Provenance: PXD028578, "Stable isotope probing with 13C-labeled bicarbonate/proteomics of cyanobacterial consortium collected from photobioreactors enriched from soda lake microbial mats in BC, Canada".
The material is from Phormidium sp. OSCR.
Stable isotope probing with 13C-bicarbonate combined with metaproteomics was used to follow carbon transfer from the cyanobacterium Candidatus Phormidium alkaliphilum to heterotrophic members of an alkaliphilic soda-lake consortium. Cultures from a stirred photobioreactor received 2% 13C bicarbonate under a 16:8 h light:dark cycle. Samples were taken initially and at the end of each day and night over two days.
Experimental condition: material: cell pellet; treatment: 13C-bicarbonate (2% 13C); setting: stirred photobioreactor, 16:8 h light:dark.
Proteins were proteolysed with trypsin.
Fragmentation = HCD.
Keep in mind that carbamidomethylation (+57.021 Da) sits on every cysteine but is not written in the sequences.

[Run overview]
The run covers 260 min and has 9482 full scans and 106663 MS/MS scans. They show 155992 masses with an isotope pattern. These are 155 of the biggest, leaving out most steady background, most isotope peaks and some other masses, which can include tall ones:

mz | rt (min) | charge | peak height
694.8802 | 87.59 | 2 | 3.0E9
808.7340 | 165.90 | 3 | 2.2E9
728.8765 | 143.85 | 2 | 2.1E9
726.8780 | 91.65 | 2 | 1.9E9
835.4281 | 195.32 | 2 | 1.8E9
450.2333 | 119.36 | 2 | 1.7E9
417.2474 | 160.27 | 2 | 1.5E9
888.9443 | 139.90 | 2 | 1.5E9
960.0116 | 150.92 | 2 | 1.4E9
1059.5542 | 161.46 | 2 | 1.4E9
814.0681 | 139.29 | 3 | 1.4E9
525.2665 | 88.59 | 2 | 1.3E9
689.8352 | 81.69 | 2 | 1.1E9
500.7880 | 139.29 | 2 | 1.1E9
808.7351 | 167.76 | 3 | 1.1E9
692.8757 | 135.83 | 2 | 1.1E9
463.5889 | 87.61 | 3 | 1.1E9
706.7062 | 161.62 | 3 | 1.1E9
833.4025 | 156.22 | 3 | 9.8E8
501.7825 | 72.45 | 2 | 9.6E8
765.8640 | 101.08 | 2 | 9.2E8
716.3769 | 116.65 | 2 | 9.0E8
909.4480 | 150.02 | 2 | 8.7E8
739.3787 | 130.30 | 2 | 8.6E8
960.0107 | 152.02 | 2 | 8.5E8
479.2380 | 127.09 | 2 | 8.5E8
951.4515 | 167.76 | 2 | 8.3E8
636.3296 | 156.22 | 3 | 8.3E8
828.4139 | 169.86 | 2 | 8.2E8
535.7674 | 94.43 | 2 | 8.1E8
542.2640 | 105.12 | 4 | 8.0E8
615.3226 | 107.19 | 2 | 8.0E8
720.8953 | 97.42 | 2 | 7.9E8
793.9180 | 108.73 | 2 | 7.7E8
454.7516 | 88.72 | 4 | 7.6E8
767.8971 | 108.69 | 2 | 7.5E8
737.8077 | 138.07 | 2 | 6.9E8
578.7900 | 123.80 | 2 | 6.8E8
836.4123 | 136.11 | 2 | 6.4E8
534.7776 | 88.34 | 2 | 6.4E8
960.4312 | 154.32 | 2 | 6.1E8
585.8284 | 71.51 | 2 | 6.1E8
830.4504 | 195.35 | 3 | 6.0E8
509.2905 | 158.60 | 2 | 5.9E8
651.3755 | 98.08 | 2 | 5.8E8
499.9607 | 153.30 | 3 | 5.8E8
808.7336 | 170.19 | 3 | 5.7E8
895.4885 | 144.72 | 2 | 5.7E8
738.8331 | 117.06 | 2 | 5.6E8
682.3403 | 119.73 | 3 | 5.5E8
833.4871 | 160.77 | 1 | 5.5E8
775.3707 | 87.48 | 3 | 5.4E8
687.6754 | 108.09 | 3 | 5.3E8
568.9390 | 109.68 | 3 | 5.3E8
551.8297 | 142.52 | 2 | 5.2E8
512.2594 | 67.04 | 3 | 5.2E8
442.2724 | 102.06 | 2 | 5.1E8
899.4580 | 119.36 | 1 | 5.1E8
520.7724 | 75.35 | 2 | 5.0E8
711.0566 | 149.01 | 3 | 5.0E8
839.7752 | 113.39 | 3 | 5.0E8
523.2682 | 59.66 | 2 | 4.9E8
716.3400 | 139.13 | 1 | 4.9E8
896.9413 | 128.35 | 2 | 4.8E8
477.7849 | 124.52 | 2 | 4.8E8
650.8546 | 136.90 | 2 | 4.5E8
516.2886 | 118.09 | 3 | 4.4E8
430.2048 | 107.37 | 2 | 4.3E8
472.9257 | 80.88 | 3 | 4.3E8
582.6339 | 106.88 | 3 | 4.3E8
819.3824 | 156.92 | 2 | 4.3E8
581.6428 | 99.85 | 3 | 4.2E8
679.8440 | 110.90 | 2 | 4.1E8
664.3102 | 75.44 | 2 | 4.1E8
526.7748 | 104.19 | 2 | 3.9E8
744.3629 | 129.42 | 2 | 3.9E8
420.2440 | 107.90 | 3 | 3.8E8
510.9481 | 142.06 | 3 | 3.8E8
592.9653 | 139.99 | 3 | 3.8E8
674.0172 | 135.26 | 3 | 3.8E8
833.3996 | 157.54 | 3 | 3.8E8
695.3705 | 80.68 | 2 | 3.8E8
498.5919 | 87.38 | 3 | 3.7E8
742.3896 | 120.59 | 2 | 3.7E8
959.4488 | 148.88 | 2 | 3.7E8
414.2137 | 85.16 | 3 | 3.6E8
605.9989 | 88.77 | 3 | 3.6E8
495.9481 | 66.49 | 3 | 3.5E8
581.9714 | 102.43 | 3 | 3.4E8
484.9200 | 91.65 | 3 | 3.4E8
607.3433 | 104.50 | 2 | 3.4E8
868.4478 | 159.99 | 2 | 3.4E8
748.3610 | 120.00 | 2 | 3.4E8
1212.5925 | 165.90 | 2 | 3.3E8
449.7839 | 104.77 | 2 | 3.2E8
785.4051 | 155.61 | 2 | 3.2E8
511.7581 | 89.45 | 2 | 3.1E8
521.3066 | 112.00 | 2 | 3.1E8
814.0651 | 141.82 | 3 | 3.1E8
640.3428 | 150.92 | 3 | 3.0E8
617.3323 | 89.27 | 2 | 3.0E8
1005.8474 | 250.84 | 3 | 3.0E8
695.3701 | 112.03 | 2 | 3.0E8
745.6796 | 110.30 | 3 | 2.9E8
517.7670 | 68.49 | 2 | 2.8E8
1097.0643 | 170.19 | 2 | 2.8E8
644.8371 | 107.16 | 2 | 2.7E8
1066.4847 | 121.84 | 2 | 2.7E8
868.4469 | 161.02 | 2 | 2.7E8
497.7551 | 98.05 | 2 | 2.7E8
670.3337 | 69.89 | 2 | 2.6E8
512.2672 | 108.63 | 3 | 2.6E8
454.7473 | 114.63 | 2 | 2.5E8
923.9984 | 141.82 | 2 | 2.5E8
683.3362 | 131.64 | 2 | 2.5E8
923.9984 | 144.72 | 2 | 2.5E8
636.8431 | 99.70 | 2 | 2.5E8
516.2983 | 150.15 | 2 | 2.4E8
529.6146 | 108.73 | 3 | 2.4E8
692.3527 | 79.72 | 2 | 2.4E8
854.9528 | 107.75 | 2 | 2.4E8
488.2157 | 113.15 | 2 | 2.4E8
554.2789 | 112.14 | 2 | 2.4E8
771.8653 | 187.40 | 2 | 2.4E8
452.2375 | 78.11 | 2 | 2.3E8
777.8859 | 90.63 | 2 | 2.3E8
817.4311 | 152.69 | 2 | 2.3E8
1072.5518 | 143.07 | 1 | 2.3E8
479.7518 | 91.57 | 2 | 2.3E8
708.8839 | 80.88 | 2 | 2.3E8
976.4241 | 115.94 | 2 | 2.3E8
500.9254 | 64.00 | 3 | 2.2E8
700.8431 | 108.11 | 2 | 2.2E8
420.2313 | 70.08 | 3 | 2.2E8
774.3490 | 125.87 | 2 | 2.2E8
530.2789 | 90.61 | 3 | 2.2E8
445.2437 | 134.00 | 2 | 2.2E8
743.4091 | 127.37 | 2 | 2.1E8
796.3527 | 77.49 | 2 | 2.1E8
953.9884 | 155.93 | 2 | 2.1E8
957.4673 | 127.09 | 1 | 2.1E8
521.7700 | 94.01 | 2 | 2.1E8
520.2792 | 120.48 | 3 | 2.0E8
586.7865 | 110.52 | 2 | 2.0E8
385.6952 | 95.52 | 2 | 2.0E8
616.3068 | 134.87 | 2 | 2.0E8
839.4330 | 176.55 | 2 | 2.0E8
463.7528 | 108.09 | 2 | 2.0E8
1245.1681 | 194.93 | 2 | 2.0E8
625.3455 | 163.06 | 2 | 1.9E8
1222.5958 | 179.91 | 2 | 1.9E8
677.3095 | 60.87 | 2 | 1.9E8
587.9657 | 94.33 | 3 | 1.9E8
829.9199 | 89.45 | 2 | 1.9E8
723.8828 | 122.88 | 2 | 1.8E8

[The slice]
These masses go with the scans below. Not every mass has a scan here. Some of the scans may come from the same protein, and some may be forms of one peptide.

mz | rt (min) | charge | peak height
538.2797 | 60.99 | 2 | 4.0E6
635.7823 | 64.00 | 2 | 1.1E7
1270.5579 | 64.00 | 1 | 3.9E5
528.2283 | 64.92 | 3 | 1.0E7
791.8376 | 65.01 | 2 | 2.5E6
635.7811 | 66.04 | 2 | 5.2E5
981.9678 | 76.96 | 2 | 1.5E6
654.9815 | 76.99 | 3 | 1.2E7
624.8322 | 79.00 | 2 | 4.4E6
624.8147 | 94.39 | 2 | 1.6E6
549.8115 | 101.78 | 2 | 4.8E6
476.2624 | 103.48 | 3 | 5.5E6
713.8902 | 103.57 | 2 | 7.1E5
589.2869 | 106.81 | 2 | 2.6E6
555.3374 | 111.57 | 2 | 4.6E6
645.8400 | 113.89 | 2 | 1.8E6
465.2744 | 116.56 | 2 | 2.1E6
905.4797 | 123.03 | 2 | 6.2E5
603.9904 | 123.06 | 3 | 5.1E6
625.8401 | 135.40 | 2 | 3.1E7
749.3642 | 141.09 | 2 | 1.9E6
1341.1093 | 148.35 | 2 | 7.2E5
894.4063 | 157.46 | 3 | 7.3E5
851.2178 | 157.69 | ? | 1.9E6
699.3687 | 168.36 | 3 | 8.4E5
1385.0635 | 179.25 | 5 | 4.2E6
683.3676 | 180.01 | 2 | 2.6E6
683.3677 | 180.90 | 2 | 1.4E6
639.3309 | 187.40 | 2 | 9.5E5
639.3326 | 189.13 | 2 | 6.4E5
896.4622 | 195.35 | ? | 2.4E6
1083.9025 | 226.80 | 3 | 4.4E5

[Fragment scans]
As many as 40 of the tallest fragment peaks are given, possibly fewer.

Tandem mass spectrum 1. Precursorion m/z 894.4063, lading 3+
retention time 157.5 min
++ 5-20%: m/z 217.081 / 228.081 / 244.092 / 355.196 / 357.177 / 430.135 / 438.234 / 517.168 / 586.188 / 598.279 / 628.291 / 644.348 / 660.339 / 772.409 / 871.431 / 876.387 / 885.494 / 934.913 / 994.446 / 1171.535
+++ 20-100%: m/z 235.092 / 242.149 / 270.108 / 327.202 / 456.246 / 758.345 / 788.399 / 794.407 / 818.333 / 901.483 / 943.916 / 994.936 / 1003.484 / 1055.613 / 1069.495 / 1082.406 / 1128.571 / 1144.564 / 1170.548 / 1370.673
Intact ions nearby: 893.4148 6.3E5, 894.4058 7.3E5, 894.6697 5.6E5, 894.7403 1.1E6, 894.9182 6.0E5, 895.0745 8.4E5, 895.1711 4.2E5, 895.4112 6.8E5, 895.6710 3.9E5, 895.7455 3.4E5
Peptide call: M[+15.9949]KEAALQIAGDPSGITPGDCSSLMSE
Assignment confidence: 60%
Assigned peaks: y2-18 = 217.081, y2 = 235.092, internal-IAG = 242.149, internal-AGD = 244.092, internal-GDP = 270.108, internal-PSGI = 355.196, internal-IAGD = 357.177, internal-PSGIT = 456.246, internal-PGDCS = 517.168, b6 = 660.339, b7 = 788.399, b8 = 901.483, y10 = 1082.406, b11 = 1144.564

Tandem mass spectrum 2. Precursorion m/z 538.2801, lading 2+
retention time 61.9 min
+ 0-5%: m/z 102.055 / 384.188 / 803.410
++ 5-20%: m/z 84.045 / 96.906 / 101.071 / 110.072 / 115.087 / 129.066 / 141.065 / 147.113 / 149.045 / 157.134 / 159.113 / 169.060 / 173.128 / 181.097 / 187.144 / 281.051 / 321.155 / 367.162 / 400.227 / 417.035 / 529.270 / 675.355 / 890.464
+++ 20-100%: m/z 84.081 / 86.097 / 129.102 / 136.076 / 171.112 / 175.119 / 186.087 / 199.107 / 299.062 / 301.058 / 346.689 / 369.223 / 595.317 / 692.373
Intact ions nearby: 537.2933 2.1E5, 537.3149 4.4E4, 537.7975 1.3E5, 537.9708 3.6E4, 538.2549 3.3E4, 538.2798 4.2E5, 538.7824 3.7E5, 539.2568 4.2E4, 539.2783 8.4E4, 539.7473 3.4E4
Peptide call: unassigned

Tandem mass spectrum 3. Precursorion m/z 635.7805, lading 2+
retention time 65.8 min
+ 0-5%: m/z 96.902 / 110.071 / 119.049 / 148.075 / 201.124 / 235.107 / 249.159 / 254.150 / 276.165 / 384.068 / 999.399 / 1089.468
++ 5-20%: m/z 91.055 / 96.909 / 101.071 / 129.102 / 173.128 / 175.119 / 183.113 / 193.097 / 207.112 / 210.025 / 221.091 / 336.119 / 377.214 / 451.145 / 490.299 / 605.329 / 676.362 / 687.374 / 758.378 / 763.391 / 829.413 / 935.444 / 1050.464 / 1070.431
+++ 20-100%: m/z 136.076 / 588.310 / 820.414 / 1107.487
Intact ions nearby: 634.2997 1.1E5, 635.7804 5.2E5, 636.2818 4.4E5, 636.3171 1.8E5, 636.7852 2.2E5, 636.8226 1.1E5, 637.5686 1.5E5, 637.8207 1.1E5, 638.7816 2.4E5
Peptide call: YGDDGSADITTR
Assignment confidence: 99%
Protein: Assimilatory nitrite reductase (Ferredoxin) (Osc7112_5690, K9VP79, Phormidium nigroviride)
Assigned peaks: immonium Y = 136.076, y1 = 175.119, a2 = 193.097, b2 = 221.091, y2 = 276.165, b3 = 336.119, y3 = 377.214, b4 = 451.145, y4 = 490.299, y5 = 605.329, y6 = 676.362, y7 = 763.391, y8 = 820.414, y9 = 935.444, y10 = 1050.464, y11-18 = 1089.468, y11 = 1107.487

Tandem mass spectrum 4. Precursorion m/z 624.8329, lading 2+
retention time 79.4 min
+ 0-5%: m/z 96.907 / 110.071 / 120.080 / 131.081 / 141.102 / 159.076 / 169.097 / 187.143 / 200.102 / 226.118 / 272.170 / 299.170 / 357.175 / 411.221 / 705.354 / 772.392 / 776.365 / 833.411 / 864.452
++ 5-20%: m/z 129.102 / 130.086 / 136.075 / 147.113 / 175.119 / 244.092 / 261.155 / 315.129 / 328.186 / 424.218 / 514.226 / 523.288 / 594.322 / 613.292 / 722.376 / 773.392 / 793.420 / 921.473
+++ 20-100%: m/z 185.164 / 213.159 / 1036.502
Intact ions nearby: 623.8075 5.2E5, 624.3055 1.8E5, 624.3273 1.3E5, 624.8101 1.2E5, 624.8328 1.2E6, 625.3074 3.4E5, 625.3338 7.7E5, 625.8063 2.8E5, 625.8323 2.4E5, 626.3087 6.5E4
Peptide call: LVDGAAQAVYNK
Assignment confidence: 99%
Assigned peaks: y1-18 = 129.102, y1-17 = 130.086, immonium Y = 136.075, y1 = 147.113, a2 = 185.164, internal-AQ = 200.102, b2 = 213.159, internal-DGA = 244.092, y2 = 261.155, internal-QAV = 299.170, internal-DGAA = 315.129, b3 = 328.186, y3 = 424.218, y4 = 523.288, y5 = 594.322, y6-17 = 705.354, y6 = 722.376, y7 = 793.420, y8 = 864.452, y9 = 921.473, y10 = 1036.502

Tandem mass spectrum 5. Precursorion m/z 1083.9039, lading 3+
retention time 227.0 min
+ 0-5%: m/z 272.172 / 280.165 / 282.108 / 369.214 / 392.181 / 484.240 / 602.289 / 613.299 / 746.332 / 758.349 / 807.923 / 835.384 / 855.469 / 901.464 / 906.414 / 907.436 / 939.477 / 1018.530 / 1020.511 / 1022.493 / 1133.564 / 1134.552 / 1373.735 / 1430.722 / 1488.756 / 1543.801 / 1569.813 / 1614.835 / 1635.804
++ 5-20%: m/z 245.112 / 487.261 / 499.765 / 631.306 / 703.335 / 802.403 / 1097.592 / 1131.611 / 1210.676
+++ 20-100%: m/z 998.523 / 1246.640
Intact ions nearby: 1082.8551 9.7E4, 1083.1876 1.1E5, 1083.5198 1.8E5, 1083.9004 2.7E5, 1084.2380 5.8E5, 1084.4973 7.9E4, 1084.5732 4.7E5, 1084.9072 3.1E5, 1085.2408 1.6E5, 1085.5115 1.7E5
Peptide call: unidentified

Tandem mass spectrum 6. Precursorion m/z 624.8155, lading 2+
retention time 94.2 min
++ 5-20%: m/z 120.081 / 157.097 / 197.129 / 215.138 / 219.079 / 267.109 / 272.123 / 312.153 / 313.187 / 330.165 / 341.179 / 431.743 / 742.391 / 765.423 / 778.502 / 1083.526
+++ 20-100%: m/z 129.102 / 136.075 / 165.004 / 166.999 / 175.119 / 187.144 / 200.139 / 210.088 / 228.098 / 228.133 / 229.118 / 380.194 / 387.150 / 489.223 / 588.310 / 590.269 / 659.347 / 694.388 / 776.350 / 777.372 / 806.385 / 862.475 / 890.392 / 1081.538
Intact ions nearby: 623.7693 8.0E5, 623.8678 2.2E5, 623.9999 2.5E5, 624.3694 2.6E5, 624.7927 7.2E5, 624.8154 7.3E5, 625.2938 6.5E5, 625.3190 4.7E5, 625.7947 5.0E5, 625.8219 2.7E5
Peptide call: VGDDPASAVYVR
Assignment confidence: 99%
Assigned peaks: a2 = 129.102, immonium Y = 136.075, b2 = 157.097, y1 = 175.119, b3 = 272.123, b4 = 387.150, y8^2 = 431.743, y6 = 694.388, y7 = 765.423, y8 = 862.475

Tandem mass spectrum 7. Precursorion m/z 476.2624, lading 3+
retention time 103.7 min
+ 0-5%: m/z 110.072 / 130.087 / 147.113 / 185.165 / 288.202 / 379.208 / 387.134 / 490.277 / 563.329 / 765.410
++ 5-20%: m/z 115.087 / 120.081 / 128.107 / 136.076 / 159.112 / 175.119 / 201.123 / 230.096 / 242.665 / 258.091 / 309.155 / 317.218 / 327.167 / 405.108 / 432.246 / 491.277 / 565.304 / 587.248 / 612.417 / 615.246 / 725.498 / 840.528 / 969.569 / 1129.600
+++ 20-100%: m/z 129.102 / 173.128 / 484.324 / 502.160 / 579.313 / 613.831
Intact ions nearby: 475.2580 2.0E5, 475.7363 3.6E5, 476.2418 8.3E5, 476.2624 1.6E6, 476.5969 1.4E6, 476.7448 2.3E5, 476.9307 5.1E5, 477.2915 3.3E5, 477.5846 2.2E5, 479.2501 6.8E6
Peptide call: SIPCEDLKPVLR
Assignment confidence: 99%
Protein: Assimilatory nitrite reductase (Ferredoxin) (Osc7112_5690, K9VP79, Phormidium nigroviride)
Assigned peaks: a2 = 173.128, y1 = 175.119, b2 = 201.123, internal-PC-28 = 230.096, y4^2 = 242.665, internal-PC = 258.091, y2 = 288.202, internal-PCE = 387.134, internal-CED = 405.108, y4 = 484.324, internal-PCED = 502.160, y9^2 = 565.304, b5 = 587.248, y5 = 612.417, y10^2 = 613.831, internal-PCEDL = 615.246, y6 = 725.498, y7 = 840.528, y8 = 969.569, y9 = 1129.600

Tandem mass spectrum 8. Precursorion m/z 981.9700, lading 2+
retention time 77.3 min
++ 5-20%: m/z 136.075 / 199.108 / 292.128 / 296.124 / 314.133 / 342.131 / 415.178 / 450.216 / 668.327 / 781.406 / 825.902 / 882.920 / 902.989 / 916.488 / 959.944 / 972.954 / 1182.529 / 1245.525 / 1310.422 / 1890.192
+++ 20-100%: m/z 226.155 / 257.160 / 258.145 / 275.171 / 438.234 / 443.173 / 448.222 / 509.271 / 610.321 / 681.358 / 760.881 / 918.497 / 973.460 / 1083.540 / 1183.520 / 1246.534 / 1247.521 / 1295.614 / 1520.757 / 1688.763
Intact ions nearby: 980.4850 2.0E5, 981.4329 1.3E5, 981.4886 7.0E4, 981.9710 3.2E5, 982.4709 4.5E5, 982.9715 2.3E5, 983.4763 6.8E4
Peptide call: TPDEPKINEEEATAYQK
Assignment confidence: 99%
Assigned peaks: immonium Y = 136.075, b2 = 199.108, internal-PK = 226.155, y2-18 = 257.160, y2-17 = 258.145, y2 = 275.171, internal-YQ = 292.128, b3-18 = 296.124, b3 = 314.133, internal-PDE = 342.131, a4 = 415.178, y3 = 438.234, b4 = 443.173, b8^2 = 448.222, y4 = 509.271, y5 = 610.321, b6 = 668.327, y6 = 681.358, y13^2 = 760.881, b7 = 781.406, y15^2 = 882.920, precursor-18^2 = 972.954, precursor-17^2 = 973.460, y10 = 1182.529, y11 = 1295.614, y13 = 1520.757, b15 = 1688.763

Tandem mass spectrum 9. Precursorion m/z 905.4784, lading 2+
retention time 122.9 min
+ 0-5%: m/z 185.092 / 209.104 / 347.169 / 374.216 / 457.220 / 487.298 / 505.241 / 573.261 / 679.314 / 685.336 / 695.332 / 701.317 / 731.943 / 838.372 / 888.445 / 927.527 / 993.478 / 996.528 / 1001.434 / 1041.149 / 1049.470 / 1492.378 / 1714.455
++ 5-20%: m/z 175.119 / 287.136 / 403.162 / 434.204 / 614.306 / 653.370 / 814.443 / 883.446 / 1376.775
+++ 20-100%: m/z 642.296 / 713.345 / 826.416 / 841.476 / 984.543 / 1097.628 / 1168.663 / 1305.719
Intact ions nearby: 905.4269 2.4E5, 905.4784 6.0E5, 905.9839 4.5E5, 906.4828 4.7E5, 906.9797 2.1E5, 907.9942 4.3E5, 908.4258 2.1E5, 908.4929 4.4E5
Peptide call: SAQFAHAIGLTPELQAR
Assignment confidence: 90%
Assigned peaks: y1 = 175.119, internal-AH = 209.104, b3 = 287.136, internal-AQF = 347.169, y3 = 374.216, b4 = 434.204, y4 = 487.298, b5 = 505.241, a6 = 614.306, b6 = 642.296, y12^2 = 653.370, b7-18 = 695.332, b7 = 713.345, y7 = 814.443, b8 = 826.416, b9 = 883.446, y8 = 927.527, y9 = 984.543, b10 = 996.528, y10 = 1097.628, y11 = 1168.663, y12 = 1305.719, y13 = 1376.775

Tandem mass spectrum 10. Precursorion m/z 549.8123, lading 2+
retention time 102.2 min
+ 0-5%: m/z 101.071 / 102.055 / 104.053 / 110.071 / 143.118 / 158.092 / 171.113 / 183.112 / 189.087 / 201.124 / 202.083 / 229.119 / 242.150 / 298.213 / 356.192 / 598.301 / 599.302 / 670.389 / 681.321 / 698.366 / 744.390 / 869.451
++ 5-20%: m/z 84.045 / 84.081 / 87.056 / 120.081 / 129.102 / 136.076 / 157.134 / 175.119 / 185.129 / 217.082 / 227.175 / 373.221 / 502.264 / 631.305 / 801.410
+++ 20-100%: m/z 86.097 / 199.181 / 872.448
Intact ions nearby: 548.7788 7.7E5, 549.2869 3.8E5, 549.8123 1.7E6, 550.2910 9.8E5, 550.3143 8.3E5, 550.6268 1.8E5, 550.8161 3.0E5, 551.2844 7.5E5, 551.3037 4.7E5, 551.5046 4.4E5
Peptide call: LIAGLEEPTR
Assignment confidence: 99%
Assigned peaks: immonium E-18 = 84.045, immonium L/I = 86.097, immonium E = 102.055, internal-GL-28 = 143.118, internal-IA-28 = 157.134, y1-17 = 158.092, internal-GL = 171.113, y1 = 175.119, internal-IA = 185.129, a2 = 199.181, b2 = 227.175, internal-IAG = 242.150, b3 = 298.213, y3-17 = 356.192, y3 = 373.221, y4 = 502.264, y5 = 631.305, y6 = 744.390, y7 = 801.410, y8 = 872.448

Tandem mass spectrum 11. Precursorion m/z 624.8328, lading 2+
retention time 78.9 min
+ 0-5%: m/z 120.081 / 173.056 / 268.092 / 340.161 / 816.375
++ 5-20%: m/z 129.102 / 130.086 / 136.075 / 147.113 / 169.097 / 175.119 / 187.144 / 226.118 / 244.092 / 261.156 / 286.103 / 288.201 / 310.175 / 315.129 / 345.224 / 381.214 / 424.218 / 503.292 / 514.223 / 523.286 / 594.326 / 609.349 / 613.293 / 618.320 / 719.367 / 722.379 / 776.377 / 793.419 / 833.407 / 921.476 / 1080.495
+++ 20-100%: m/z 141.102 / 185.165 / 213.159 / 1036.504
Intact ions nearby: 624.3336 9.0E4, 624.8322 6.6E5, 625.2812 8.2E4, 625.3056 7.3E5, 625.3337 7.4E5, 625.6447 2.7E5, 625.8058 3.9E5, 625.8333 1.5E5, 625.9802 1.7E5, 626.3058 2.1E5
The same precursor as scan 4. Shared peaks include that scan's y2, y3, y4, y5, y6, y7, y9 and y10.
Peptide call: LVDGAAQAVYNK
Assignment confidence: 99%
Assigned peaks: y1-18 = 129.102, y1-17 = 130.086, immonium Y = 136.075, y1 = 147.113, internal-DG = 173.056, a2 = 185.165, b2 = 213.159, internal-DGA = 244.092, y2 = 261.156, b3-18 = 310.175, internal-DGAA = 315.129, y3 = 424.218, y4 = 523.286, y5 = 594.326, y6 = 722.379, y7 = 793.419, y9 = 921.476, y10 = 1036.504

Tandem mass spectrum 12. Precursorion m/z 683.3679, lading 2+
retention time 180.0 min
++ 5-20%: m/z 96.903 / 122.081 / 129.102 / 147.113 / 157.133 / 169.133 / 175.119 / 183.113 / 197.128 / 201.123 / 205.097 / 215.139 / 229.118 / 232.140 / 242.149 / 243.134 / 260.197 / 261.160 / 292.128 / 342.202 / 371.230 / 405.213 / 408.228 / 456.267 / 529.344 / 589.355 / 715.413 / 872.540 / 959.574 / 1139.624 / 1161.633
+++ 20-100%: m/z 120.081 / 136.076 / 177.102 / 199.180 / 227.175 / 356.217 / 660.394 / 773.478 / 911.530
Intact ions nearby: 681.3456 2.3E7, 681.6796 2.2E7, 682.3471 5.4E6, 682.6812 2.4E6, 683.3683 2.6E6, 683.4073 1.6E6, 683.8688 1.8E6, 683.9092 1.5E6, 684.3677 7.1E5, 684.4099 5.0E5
Peptide call: GFSDSVLASLEIK
Assignment confidence: 99%
Assigned peaks: immonium F = 120.081, y1-18 = 129.102, y1 = 147.113, a2 = 177.102, b2 = 205.097, y2 = 260.197, b3 = 292.128, internal-LEI = 356.217, y3-18 = 371.230, y5 = 589.355, y6 = 660.394, y7 = 773.478, y8 = 872.540, y9 = 959.574, y11 = 1161.633

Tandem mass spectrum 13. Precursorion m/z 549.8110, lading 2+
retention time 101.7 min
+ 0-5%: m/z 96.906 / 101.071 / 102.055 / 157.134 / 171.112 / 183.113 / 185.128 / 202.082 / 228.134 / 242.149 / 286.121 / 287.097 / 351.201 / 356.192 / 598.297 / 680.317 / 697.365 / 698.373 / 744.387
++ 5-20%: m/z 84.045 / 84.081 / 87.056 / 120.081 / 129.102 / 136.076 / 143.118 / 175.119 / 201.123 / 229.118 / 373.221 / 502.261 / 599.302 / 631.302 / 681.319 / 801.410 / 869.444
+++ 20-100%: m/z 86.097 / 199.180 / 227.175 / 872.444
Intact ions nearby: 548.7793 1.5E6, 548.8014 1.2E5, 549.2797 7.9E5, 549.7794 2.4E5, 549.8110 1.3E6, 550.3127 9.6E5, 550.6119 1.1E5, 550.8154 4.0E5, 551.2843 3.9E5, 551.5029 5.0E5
The same precursor as scan 10. The peaks in common include scan 10's b2, y1, y3, y4, y5, y6, y7 and y8.
Peptide call: LIAGLEEPTR
Assignment confidence: 99%
Assigned peaks: immonium E-18 = 84.045, immonium L/I = 86.097, immonium E = 102.055, internal-GL-28 = 143.118, internal-IA-28 = 157.134, internal-GL = 171.112, y1 = 175.119, internal-IA = 185.128, a2 = 199.180, b2 = 227.175, internal-IAG = 242.149, y3-17 = 356.192, y3 = 373.221, y4 = 502.261, y5 = 631.302, y6 = 744.387, y7 = 801.410, y8 = 872.444

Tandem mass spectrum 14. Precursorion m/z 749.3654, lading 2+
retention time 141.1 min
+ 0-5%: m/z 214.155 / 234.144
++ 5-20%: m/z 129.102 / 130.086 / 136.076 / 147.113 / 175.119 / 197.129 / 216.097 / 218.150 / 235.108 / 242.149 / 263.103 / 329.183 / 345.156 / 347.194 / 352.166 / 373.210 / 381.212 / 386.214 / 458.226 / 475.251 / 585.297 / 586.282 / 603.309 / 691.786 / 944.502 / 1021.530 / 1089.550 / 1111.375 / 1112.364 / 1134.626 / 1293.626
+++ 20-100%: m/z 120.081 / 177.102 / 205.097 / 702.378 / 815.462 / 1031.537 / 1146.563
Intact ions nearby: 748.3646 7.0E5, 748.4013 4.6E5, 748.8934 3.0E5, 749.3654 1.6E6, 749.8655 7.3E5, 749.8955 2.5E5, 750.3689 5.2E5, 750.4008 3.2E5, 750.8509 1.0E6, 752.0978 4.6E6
Peptide call: GFFDSEIVQQEAK
Assignment confidence: 99%
Protein: DUF1825 domain-containing protein (Osc7112_2671, K9VIQ4, Phormidium nigroviride)
Assigned peaks: immonium F = 120.081, y1-18 = 129.102, y1-17 = 130.086, y1 = 147.113, a2 = 177.102, b2 = 205.097, y2 = 218.150, internal-FD-28 = 235.108, internal-FD = 263.103, y3-18 = 329.183, y3 = 347.194, b3 = 352.166, y4-17 = 458.226, y4 = 475.251, y5-18 = 585.297, y5-17 = 586.282, y5 = 603.309, y6 = 702.378, y7 = 815.462, y8 = 944.502, y9 = 1031.537, y10 = 1146.563, y11 = 1293.626

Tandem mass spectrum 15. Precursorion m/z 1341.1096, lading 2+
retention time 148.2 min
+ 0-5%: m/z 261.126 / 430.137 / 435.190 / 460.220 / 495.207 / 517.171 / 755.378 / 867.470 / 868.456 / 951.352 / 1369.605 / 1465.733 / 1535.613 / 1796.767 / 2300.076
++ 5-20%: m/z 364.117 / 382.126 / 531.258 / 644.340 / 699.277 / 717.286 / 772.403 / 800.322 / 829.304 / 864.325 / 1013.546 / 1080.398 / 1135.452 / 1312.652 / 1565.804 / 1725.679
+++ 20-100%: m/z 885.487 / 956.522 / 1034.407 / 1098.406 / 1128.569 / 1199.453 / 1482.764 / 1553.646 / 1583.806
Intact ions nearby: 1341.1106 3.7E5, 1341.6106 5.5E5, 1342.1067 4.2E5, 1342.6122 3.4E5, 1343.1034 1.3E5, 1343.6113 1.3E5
Peptide call: MKEAALQIAGDPSGITPGDCSSLM[+15.9949]SE
Assignment confidence: 99%
Assigned peaks: internal-LM[+15.9949] = 261.126, y3-18 = 364.117, y3 = 382.126, internal-PGDC = 430.137, internal-SSLM[+15.9949] = 435.190, b4 = 460.220, y4 = 495.207, internal-PGDCS = 517.171, b5 = 531.258, b6 = 644.340, b7-17 = 755.378, b7 = 772.403, y7 = 829.304, b8-18 = 867.470, b8-17 = 868.456, b8 = 885.487, b9 = 956.522, b10 = 1013.546, y10-64 = 1034.407, y10-18 = 1080.398, y10 = 1098.406, b11 = 1128.569, y11-64 = 1135.452, y11 = 1199.453, b13 = 1312.652, b15-17 = 1465.733, b15 = 1482.764, y15-18 = 1535.613, y15 = 1553.646, b16-18 = 1565.804, b16 = 1583.806, y17 = 1725.679, b23 = 2300.076

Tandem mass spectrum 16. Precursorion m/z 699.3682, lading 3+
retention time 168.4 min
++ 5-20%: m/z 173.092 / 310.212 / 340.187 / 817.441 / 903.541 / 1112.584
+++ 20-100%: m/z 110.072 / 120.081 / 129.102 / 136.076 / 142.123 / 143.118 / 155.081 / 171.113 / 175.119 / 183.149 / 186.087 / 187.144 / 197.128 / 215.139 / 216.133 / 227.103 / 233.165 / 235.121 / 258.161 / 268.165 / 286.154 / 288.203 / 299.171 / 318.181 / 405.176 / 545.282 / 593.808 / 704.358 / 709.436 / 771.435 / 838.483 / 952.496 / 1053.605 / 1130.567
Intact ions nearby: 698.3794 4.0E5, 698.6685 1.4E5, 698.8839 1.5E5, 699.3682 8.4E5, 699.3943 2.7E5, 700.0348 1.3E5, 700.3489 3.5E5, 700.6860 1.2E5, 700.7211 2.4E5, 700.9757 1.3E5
Peptide call: ANLATEPGIVPTDLTEADLR
Assignment confidence: 90%
Assigned peaks: y1 = 175.119, b2 = 186.087, y2 = 288.203, b3 = 299.171, y6 = 704.358, y7 = 817.441, y10 = 1130.567

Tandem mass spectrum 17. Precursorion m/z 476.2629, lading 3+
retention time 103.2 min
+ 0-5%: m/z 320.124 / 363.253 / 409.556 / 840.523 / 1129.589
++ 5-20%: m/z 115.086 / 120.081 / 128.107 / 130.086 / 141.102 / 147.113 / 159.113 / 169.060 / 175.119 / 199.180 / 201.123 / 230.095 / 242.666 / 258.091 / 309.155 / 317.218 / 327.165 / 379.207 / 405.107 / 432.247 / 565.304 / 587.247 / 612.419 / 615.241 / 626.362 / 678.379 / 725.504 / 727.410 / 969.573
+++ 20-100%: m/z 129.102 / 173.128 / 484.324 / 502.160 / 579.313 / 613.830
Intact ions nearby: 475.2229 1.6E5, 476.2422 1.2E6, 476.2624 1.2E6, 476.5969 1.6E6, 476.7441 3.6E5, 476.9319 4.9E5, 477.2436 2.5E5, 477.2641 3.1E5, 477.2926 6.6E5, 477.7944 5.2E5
Same precursor as scan 7. Recurring here: that scan's y4^2, y5, y6, y7, y8, y9, y9^2 and y10^2.
Peptide call: SIPCEDLKPVLR
Assignment confidence: 99%
Protein: Assimilatory nitrite reductase (Ferredoxin) (Osc7112_5690, K9VP79, Phormidium nigroviride)
Assigned peaks: a2 = 173.128, y1 = 175.119, b2 = 201.123, internal-PC-28 = 230.095, y4^2 = 242.666, internal-PC = 258.091, y6^2 = 363.253, internal-CED = 405.107, y10^3 = 409.556, y4 = 484.324, internal-PCED = 502.160, y9^2 = 565.304, b5 = 587.247, y5 = 612.419, y10^2 = 613.830, internal-PCEDL = 615.241, y6 = 725.504, y7 = 840.523, y8 = 969.573, y9 = 1129.589

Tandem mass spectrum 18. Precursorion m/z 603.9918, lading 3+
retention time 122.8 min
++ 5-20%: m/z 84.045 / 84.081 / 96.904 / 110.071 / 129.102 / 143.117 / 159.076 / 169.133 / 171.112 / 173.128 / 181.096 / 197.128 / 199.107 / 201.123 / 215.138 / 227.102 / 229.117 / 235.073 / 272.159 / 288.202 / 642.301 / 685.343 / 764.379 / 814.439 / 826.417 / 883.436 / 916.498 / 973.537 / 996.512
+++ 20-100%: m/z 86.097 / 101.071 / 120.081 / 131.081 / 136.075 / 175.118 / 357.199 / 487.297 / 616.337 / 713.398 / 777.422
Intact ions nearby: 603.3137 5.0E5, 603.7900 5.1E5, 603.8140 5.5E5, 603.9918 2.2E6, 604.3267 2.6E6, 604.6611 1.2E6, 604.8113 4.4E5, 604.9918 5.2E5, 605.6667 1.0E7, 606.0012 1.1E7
The same neutral mass as scan 9, in a different charge state and at about the same time. Shared peaks include scan 9's b6, b8, b9, y1, y4 and y7.
Peptide call: SAQFAHAIGLTPELQAR
Assignment confidence: 99%
Assigned peaks: immonium E-18 = 84.045, immonium L/I = 86.097, immonium Q = 101.071, immonium H = 110.071, immonium F = 120.081, a2 = 131.081, internal-IG-28 = 143.117, b2 = 159.076, internal-IG = 171.112, y1 = 175.118, internal-TP-18 = 181.096, internal-LT-18 = 197.128, internal-TP = 199.107, internal-LT = 215.138, internal-PE = 227.102, internal-GLT = 272.159, y6^2 = 357.199, y4 = 487.297, y5 = 616.337, b6 = 642.301, y6 = 713.398, y7 = 814.439, b8 = 826.417, b9 = 883.436

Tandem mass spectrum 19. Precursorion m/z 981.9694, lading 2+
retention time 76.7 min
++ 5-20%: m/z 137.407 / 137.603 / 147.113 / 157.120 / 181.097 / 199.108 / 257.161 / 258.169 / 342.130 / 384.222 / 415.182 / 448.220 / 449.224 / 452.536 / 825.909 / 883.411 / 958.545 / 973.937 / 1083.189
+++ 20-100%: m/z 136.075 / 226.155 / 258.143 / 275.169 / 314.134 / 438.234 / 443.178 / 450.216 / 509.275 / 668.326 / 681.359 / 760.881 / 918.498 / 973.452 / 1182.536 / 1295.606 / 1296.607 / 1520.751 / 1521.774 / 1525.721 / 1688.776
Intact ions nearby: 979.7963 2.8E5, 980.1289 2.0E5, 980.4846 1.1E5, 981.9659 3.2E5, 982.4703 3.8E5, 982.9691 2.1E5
The same precursor as scan 8. The peaks in common include that scan's y2, y3, y4, y6, y10, y11, y13 and y13^2.
Peptide call: TPDEPKINEEEATAYQK
Assignment confidence: 99%
Assigned peaks: immonium Y = 136.075, y1 = 147.113, b2-18 = 181.097, b2 = 199.108, internal-PK = 226.155, y2-18 = 257.161, y2-17 = 258.143, y2 = 275.169, b3 = 314.134, internal-PDE = 342.130, a4 = 415.182, y3 = 438.234, b4 = 443.178, y4 = 509.275, b6 = 668.326, y6 = 681.359, y13^2 = 760.881, precursor-17^2 = 973.452, y10 = 1182.536, y11 = 1295.606, y11+i = 1296.607, y13 = 1520.751, b14 = 1525.721, b15 = 1688.776

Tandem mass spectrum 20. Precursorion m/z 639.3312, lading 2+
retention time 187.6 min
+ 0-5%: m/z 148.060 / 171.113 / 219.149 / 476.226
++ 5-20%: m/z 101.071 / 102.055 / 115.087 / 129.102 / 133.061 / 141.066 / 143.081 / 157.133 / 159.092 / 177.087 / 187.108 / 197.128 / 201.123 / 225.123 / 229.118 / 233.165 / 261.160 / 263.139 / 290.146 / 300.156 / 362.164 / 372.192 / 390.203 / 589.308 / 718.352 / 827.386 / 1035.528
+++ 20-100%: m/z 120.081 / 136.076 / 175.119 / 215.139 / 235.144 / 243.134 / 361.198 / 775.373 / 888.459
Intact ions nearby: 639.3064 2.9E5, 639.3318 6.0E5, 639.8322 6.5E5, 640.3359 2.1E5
Peptide call: ELFLGEIDWR
Assignment confidence: 99%
Assigned peaks: a1 = 102.055, immonium F = 120.081, immonium W = 159.092, internal-LG = 171.113, y1 = 175.119, internal-ID-28 = 201.123, a2 = 215.139, b2-18 = 225.123, internal-ID = 229.118, internal-LF-28 = 233.165, b2 = 243.134, internal-LF = 261.160, internal-LGE = 300.156, y2 = 361.198, b3-18 = 372.192, b3 = 390.203, y3 = 476.226, y4 = 589.308, y5 = 718.352, y6 = 775.373, y7 = 888.459, y8 = 1035.528

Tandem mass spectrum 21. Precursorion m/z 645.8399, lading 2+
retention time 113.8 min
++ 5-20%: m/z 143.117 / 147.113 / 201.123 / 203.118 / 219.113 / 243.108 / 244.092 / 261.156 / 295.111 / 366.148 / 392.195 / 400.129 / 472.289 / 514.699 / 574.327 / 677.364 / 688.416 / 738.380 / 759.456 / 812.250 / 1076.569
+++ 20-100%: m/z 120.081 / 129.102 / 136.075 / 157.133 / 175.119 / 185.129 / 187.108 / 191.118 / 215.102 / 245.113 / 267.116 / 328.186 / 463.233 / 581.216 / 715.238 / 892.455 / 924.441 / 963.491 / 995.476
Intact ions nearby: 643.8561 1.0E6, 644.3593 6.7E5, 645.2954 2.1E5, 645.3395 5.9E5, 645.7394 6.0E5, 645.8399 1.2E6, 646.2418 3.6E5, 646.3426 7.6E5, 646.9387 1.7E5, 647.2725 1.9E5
Peptide call: DVLASQTLAMNK
Assignment confidence: 99%
Assigned peaks: y1-18 = 129.102, y1 = 147.113, a2 = 187.108, b2 = 215.102, y2 = 261.156, b3 = 328.186, y3 = 392.195, y4 = 463.233, y6 = 677.364, y8 = 892.455, y9 = 963.491, y10 = 1076.569

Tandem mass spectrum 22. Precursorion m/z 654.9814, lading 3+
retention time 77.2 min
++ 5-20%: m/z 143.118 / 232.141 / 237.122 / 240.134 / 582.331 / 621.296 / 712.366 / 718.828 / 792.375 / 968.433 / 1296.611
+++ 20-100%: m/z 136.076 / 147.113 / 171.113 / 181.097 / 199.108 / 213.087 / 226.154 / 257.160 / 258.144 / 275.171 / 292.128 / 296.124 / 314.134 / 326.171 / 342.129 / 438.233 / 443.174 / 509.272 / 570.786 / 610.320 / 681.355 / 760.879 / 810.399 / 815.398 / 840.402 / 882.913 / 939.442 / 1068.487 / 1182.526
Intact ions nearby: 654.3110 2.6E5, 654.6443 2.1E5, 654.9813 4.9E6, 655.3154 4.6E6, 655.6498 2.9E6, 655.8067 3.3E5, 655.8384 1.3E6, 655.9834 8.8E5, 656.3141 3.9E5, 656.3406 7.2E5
The same neutral mass as scan 19, at another charge. The peaks in common include that scan's b4, y1, y2, y3, y4, y6, y10 and y13^2.
Peptide call: TPDEPKINEEEATAYQK
Assignment confidence: 98%
Assigned peaks: immonium Y = 136.076, y1 = 147.113, a2 = 171.113, b2-18 = 181.097, b2 = 199.108, internal-PD = 213.087, internal-PK = 226.154, y2-18 = 257.160, y2-17 = 258.144, y2 = 275.171, internal-YQ = 292.128, b3-18 = 296.124, b3 = 314.134, internal-PDE = 342.129, y3 = 438.233, b4 = 443.174, y4 = 509.272, y5 = 610.320, y16^3 = 621.296, y6 = 681.355, b13-18^2 = 718.828, y13^2 = 760.879, y7 = 810.399, y15^2 = 882.913, y8 = 939.442, y9 = 1068.487, y10 = 1182.526

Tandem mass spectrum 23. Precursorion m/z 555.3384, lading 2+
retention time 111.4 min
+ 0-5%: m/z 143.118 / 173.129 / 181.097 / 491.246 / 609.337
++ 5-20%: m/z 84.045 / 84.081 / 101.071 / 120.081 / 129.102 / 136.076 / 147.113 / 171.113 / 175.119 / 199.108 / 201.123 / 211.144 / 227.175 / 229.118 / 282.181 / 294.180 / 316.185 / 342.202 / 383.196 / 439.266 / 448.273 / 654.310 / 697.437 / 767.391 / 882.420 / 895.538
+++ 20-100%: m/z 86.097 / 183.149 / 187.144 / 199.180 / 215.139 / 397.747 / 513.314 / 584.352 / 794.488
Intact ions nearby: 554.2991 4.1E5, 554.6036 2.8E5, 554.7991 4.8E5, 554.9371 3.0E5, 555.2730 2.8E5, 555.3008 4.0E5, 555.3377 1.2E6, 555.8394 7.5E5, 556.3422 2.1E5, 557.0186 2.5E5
Peptide call: TLTPIAPIQR
Assignment confidence: 99%
Assigned peaks: immonium Q-17 = 84.045, immonium L/I = 86.097, immonium Q = 101.071, internal-TP-28 = 171.113, y1 = 175.119, internal-TP-18 = 181.097, internal-PI-28 = 183.149, a2 = 187.144, internal-TP = 199.108, internal-PI = 211.144, b2 = 215.139, internal-PIA = 282.181, b3 = 316.185, y7^2 = 397.747, y8-18^2 = 439.266, y8^2 = 448.273, y4 = 513.314, y5 = 584.352, y6 = 697.437, y7 = 794.488, y8 = 895.538

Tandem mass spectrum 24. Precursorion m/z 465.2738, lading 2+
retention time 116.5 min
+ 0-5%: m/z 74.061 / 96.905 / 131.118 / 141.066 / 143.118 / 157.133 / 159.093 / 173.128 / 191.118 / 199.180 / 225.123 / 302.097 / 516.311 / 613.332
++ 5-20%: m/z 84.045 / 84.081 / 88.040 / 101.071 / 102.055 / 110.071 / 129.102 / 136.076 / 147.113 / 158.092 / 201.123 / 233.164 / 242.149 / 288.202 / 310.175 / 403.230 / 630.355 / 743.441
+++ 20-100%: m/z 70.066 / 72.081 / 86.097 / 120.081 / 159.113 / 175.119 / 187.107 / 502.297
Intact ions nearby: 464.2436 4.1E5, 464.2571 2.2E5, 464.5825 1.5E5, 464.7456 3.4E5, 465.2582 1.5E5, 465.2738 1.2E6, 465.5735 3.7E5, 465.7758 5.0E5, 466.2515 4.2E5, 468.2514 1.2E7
Peptide call: SVLQVLDR
Assignment confidence: 98%
Assigned peaks: immonium V = 72.081, immonium Q-17 = 84.045, immonium L/I = 86.097, immonium D = 88.040, immonium Q = 101.071, y1-17 = 158.092, a2 = 159.113, y1 = 175.119, b2 = 187.107, internal-LQ = 242.149, y3 = 403.230, y4 = 502.297, y5-17 = 613.332, y5 = 630.355, y6 = 743.441

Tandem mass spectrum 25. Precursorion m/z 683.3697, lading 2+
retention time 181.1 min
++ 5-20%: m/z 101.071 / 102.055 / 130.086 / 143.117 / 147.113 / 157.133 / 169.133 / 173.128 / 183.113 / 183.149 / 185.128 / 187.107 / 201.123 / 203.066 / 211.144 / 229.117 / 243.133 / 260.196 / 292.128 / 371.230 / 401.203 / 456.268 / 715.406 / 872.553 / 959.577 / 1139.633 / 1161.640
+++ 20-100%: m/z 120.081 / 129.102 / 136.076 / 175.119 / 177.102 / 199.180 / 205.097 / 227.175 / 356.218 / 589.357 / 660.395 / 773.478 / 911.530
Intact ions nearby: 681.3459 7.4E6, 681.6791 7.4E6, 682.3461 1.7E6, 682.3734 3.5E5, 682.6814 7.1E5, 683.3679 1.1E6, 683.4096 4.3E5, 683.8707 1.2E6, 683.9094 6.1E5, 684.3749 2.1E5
Same precursor as scan 12. Recurring here: scan 12's y1, y2, y5, y6, y7, y8, y9 and y11.
Peptide call: GFSDSVLASLEIK
Assignment confidence: 99%
Assigned peaks: immonium E = 102.055, immonium F = 120.081, y1-18 = 129.102, y1-17 = 130.086, y1 = 147.113, internal-LA-28 = 157.133, internal-SL-28 = 173.128, a2 = 177.102, internal-SL-18 = 183.113, internal-LA = 185.128, internal-SV = 187.107, internal-SL = 201.123, internal-SD = 203.066, b2 = 205.097, internal-LE = 243.133, y2 = 260.196, b3 = 292.128, internal-LEI = 356.218, y3-18 = 371.230, internal-ASLE = 401.203, y5 = 589.357, y6 = 660.395, y7 = 773.478, y8 = 872.553, y9 = 959.577, y11 = 1161.640

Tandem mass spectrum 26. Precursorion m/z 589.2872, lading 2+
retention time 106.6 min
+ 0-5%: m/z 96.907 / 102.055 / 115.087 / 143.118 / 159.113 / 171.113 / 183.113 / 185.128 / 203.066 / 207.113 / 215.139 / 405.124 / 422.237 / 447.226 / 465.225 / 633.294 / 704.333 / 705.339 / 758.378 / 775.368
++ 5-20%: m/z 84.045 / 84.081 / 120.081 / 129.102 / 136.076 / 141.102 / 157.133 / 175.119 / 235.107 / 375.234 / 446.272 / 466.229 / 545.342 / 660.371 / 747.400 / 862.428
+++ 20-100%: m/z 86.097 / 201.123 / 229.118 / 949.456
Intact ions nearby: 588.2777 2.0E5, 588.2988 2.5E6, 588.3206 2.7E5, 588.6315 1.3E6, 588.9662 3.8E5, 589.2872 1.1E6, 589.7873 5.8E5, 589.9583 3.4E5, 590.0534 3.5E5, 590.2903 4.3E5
Peptide call: DLSDSDVASLR
Assignment confidence: 99%
Assigned peaks: immonium L/I = 86.097, internal-VA-28 = 143.118, internal-VA = 171.113, y1 = 175.119, a2 = 201.123, internal-SD = 203.066, b2 = 229.118, y3 = 375.234, internal-SDSD = 405.124, y4 = 446.272, y9-18^2 = 466.229, y5 = 545.342, y6 = 660.371, y7 = 747.400, y8 = 862.428, y9 = 949.456

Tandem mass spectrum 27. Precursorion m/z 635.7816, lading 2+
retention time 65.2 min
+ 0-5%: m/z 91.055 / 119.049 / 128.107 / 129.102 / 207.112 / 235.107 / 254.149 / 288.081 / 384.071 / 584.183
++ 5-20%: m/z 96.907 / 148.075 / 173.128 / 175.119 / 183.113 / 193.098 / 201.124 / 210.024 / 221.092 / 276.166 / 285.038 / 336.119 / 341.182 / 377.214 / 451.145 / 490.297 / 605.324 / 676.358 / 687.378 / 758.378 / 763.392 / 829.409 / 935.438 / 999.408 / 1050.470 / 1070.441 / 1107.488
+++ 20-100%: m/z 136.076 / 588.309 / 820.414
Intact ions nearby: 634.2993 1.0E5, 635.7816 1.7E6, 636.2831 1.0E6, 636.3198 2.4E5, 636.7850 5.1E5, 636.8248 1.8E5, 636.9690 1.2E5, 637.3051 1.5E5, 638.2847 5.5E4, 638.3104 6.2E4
Same precursor as scan 3. The peaks in common include scan 3's y4, y5, y6, y7, y8, y9, y10 and y11.
Peptide call: YGDDGSADITTR
Assignment confidence: 99%
Protein: Assimilatory nitrite reductase (Ferredoxin) (Osc7112_5690, K9VP79, Phormidium nigroviride)
Assigned peaks: immonium Y = 136.076, y1 = 175.119, a2 = 193.098, b2 = 221.092, y2 = 276.166, internal-GDD = 288.081, b3 = 336.119, y3 = 377.214, b4 = 451.145, y4 = 490.297, y5 = 605.324, y6 = 676.358, y7 = 763.392, y8 = 820.414, y9 = 935.438, y10 = 1050.470, y11 = 1107.488

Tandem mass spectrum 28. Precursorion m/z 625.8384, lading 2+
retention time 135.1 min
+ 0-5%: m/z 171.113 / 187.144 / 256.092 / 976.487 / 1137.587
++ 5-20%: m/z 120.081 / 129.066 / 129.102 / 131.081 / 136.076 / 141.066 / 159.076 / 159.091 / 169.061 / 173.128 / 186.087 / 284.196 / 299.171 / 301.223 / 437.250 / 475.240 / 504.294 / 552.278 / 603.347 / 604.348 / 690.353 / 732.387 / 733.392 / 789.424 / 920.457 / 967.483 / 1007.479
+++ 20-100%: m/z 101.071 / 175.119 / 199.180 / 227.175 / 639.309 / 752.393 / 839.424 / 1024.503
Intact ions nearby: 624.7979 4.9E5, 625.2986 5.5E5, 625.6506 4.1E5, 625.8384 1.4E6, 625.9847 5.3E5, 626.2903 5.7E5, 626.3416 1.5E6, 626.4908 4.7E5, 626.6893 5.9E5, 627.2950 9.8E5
Peptide call: LLGQSLSDYVR
Assignment confidence: 99%
Assigned peaks: immonium Q = 101.071, immonium Y = 136.076, internal-LG = 171.113, y1 = 175.119, internal-GQ = 186.087, a2 = 199.180, b2 = 227.175, b3 = 284.196, internal-LGQ = 299.171, y3 = 437.250, y8-18^2 = 475.240, y4 = 552.278, y5 = 639.309, y6 = 752.393, y7 = 839.424, y8 = 967.483, y9-17 = 1007.479, y9 = 1024.503, y10 = 1137.587

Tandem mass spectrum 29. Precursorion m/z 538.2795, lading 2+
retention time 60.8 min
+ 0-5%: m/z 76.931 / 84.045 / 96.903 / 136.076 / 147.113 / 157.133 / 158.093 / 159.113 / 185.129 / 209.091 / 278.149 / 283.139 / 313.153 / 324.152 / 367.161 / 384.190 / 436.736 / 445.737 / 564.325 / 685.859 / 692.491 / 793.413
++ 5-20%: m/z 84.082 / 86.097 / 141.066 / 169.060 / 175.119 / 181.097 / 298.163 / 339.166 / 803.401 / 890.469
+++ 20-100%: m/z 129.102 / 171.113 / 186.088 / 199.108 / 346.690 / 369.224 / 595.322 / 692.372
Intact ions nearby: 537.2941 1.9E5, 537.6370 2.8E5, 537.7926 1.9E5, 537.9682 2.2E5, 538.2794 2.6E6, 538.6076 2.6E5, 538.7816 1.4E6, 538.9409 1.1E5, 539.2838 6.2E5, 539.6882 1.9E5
Peptide call: none found

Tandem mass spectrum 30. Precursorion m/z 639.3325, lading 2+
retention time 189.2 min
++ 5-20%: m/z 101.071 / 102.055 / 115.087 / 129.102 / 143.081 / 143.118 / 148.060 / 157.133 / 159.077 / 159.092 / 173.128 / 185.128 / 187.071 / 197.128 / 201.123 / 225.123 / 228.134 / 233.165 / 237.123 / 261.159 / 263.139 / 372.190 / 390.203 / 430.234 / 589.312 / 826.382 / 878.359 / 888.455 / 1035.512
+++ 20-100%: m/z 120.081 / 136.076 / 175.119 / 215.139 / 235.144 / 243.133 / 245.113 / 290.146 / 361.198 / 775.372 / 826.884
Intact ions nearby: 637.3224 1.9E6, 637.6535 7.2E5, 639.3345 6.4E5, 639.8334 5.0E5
The same precursor as scan 20, but 2 min later. Recurring here: that scan's b2, b3, y1, y2, y4, y6, y7 and y8.
Peptide call: ELFLGEIDWR
Assignment confidence: 99%
Assigned peaks: a1 = 102.055, immonium F = 120.081, internal-GE-28 = 159.077, immonium W = 159.092, y1 = 175.119, internal-GE = 187.071, a2 = 215.139, b2-18 = 225.123, internal-LF-28 = 233.165, b2 = 243.133, internal-LF = 261.159, y2 = 361.198, b3-18 = 372.190, b3 = 390.203, y4 = 589.312, y6 = 775.372, y7 = 888.455, y8 = 1035.512

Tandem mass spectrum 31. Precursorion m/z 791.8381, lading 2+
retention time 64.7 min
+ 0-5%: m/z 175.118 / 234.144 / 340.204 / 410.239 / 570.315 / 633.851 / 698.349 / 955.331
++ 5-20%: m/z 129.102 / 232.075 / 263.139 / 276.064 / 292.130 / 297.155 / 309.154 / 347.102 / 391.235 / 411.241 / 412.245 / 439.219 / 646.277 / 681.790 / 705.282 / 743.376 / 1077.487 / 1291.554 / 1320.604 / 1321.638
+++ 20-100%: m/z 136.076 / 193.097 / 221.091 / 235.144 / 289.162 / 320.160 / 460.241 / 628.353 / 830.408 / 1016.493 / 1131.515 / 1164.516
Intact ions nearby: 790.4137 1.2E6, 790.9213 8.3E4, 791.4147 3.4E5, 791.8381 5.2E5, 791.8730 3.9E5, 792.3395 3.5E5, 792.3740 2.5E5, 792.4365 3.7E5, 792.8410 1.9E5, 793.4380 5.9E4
Peptide call: GYACDWSDPNKGGR
Assignment confidence: 99%
Assigned peaks: immonium Y = 136.076, y1 = 175.118, a2 = 193.097, b2 = 221.091, internal-AC = 232.075, internal-CD = 276.064, y3 = 289.162, b3 = 292.130, internal-ACD = 347.102, y6 = 628.353, y11^2 = 646.277, y12^2 = 681.790, y7 = 743.376, y8 = 830.408, b8 = 955.331, y9 = 1016.493, y10 = 1131.515, y11 = 1291.554

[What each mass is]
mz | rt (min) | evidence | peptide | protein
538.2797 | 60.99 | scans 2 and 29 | unknown | -
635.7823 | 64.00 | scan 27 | YGDDGSADITTR | Assimilatory nitrite reductase (Ferredoxin) (K9VP79)
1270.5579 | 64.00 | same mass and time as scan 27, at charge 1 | YGDDGSADITTR | Assimilatory nitrite reductase (Ferredoxin) (K9VP79)
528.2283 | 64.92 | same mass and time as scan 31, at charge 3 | GYACDWSDPNKGGR | -
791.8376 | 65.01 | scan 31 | GYACDWSDPNKGGR | -
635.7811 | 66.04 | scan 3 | YGDDGSADITTR | Assimilatory nitrite reductase (Ferredoxin) (K9VP79)
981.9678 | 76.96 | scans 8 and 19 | TPDEPKINEEEATAYQK | -
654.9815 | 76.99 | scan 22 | TPDEPKINEEEATAYQK | -
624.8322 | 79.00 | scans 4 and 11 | LVDGAAQAVYNK | -
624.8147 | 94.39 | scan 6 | VGDDPASAVYVR | -
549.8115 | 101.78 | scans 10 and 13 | LIAGLEEPTR | -
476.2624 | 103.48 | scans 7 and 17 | SIPCEDLKPVLR | Assimilatory nitrite reductase (Ferredoxin) (K9VP79)
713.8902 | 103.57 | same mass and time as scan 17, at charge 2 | SIPCEDLKPVLR | Assimilatory nitrite reductase (Ferredoxin) (K9VP79)
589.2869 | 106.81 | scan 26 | DLSDSDVASLR | -
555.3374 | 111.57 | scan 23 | TLTPIAPIQR | -
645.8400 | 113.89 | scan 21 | DVLASQTLAMNK | -
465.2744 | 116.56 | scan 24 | SVLQVLDR | -
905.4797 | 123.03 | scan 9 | SAQFAHAIGLTPELQAR | -
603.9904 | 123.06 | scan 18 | SAQFAHAIGLTPELQAR | -
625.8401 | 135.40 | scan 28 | LLGQSLSDYVR | -
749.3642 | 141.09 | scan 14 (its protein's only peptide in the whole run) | GFFDSEIVQQEAK | DUF1825 domain-containing protein (K9VIQ4) (rests on one peptide)
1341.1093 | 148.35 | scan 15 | MKEAALQIAGDPSGITPGDCSSLM[+15.9949]SE | -
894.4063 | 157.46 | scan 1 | M[+15.9949]KEAALQIAGDPSGITPGDCSSLMSE (uncertain) | -
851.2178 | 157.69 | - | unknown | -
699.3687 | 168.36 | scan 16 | ANLATEPGIVPTDLTEADLR | -
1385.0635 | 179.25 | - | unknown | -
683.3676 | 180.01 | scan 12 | GFSDSVLASLEIK | -
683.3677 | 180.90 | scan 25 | GFSDSVLASLEIK | -
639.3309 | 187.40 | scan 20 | ELFLGEIDWR | -
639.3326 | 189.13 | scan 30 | ELFLGEIDWR | -
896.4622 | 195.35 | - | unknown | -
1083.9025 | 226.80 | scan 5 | unknown | -

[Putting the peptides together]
- Scans 3, 7, 17 and 27: 2 peptides of Assimilatory nitrite reductase (Ferredoxin) (Osc7112_5690, K9VP79, Phormidium nigroviride). These scans cover residues 110-121 and 506-517 of its 644 residues.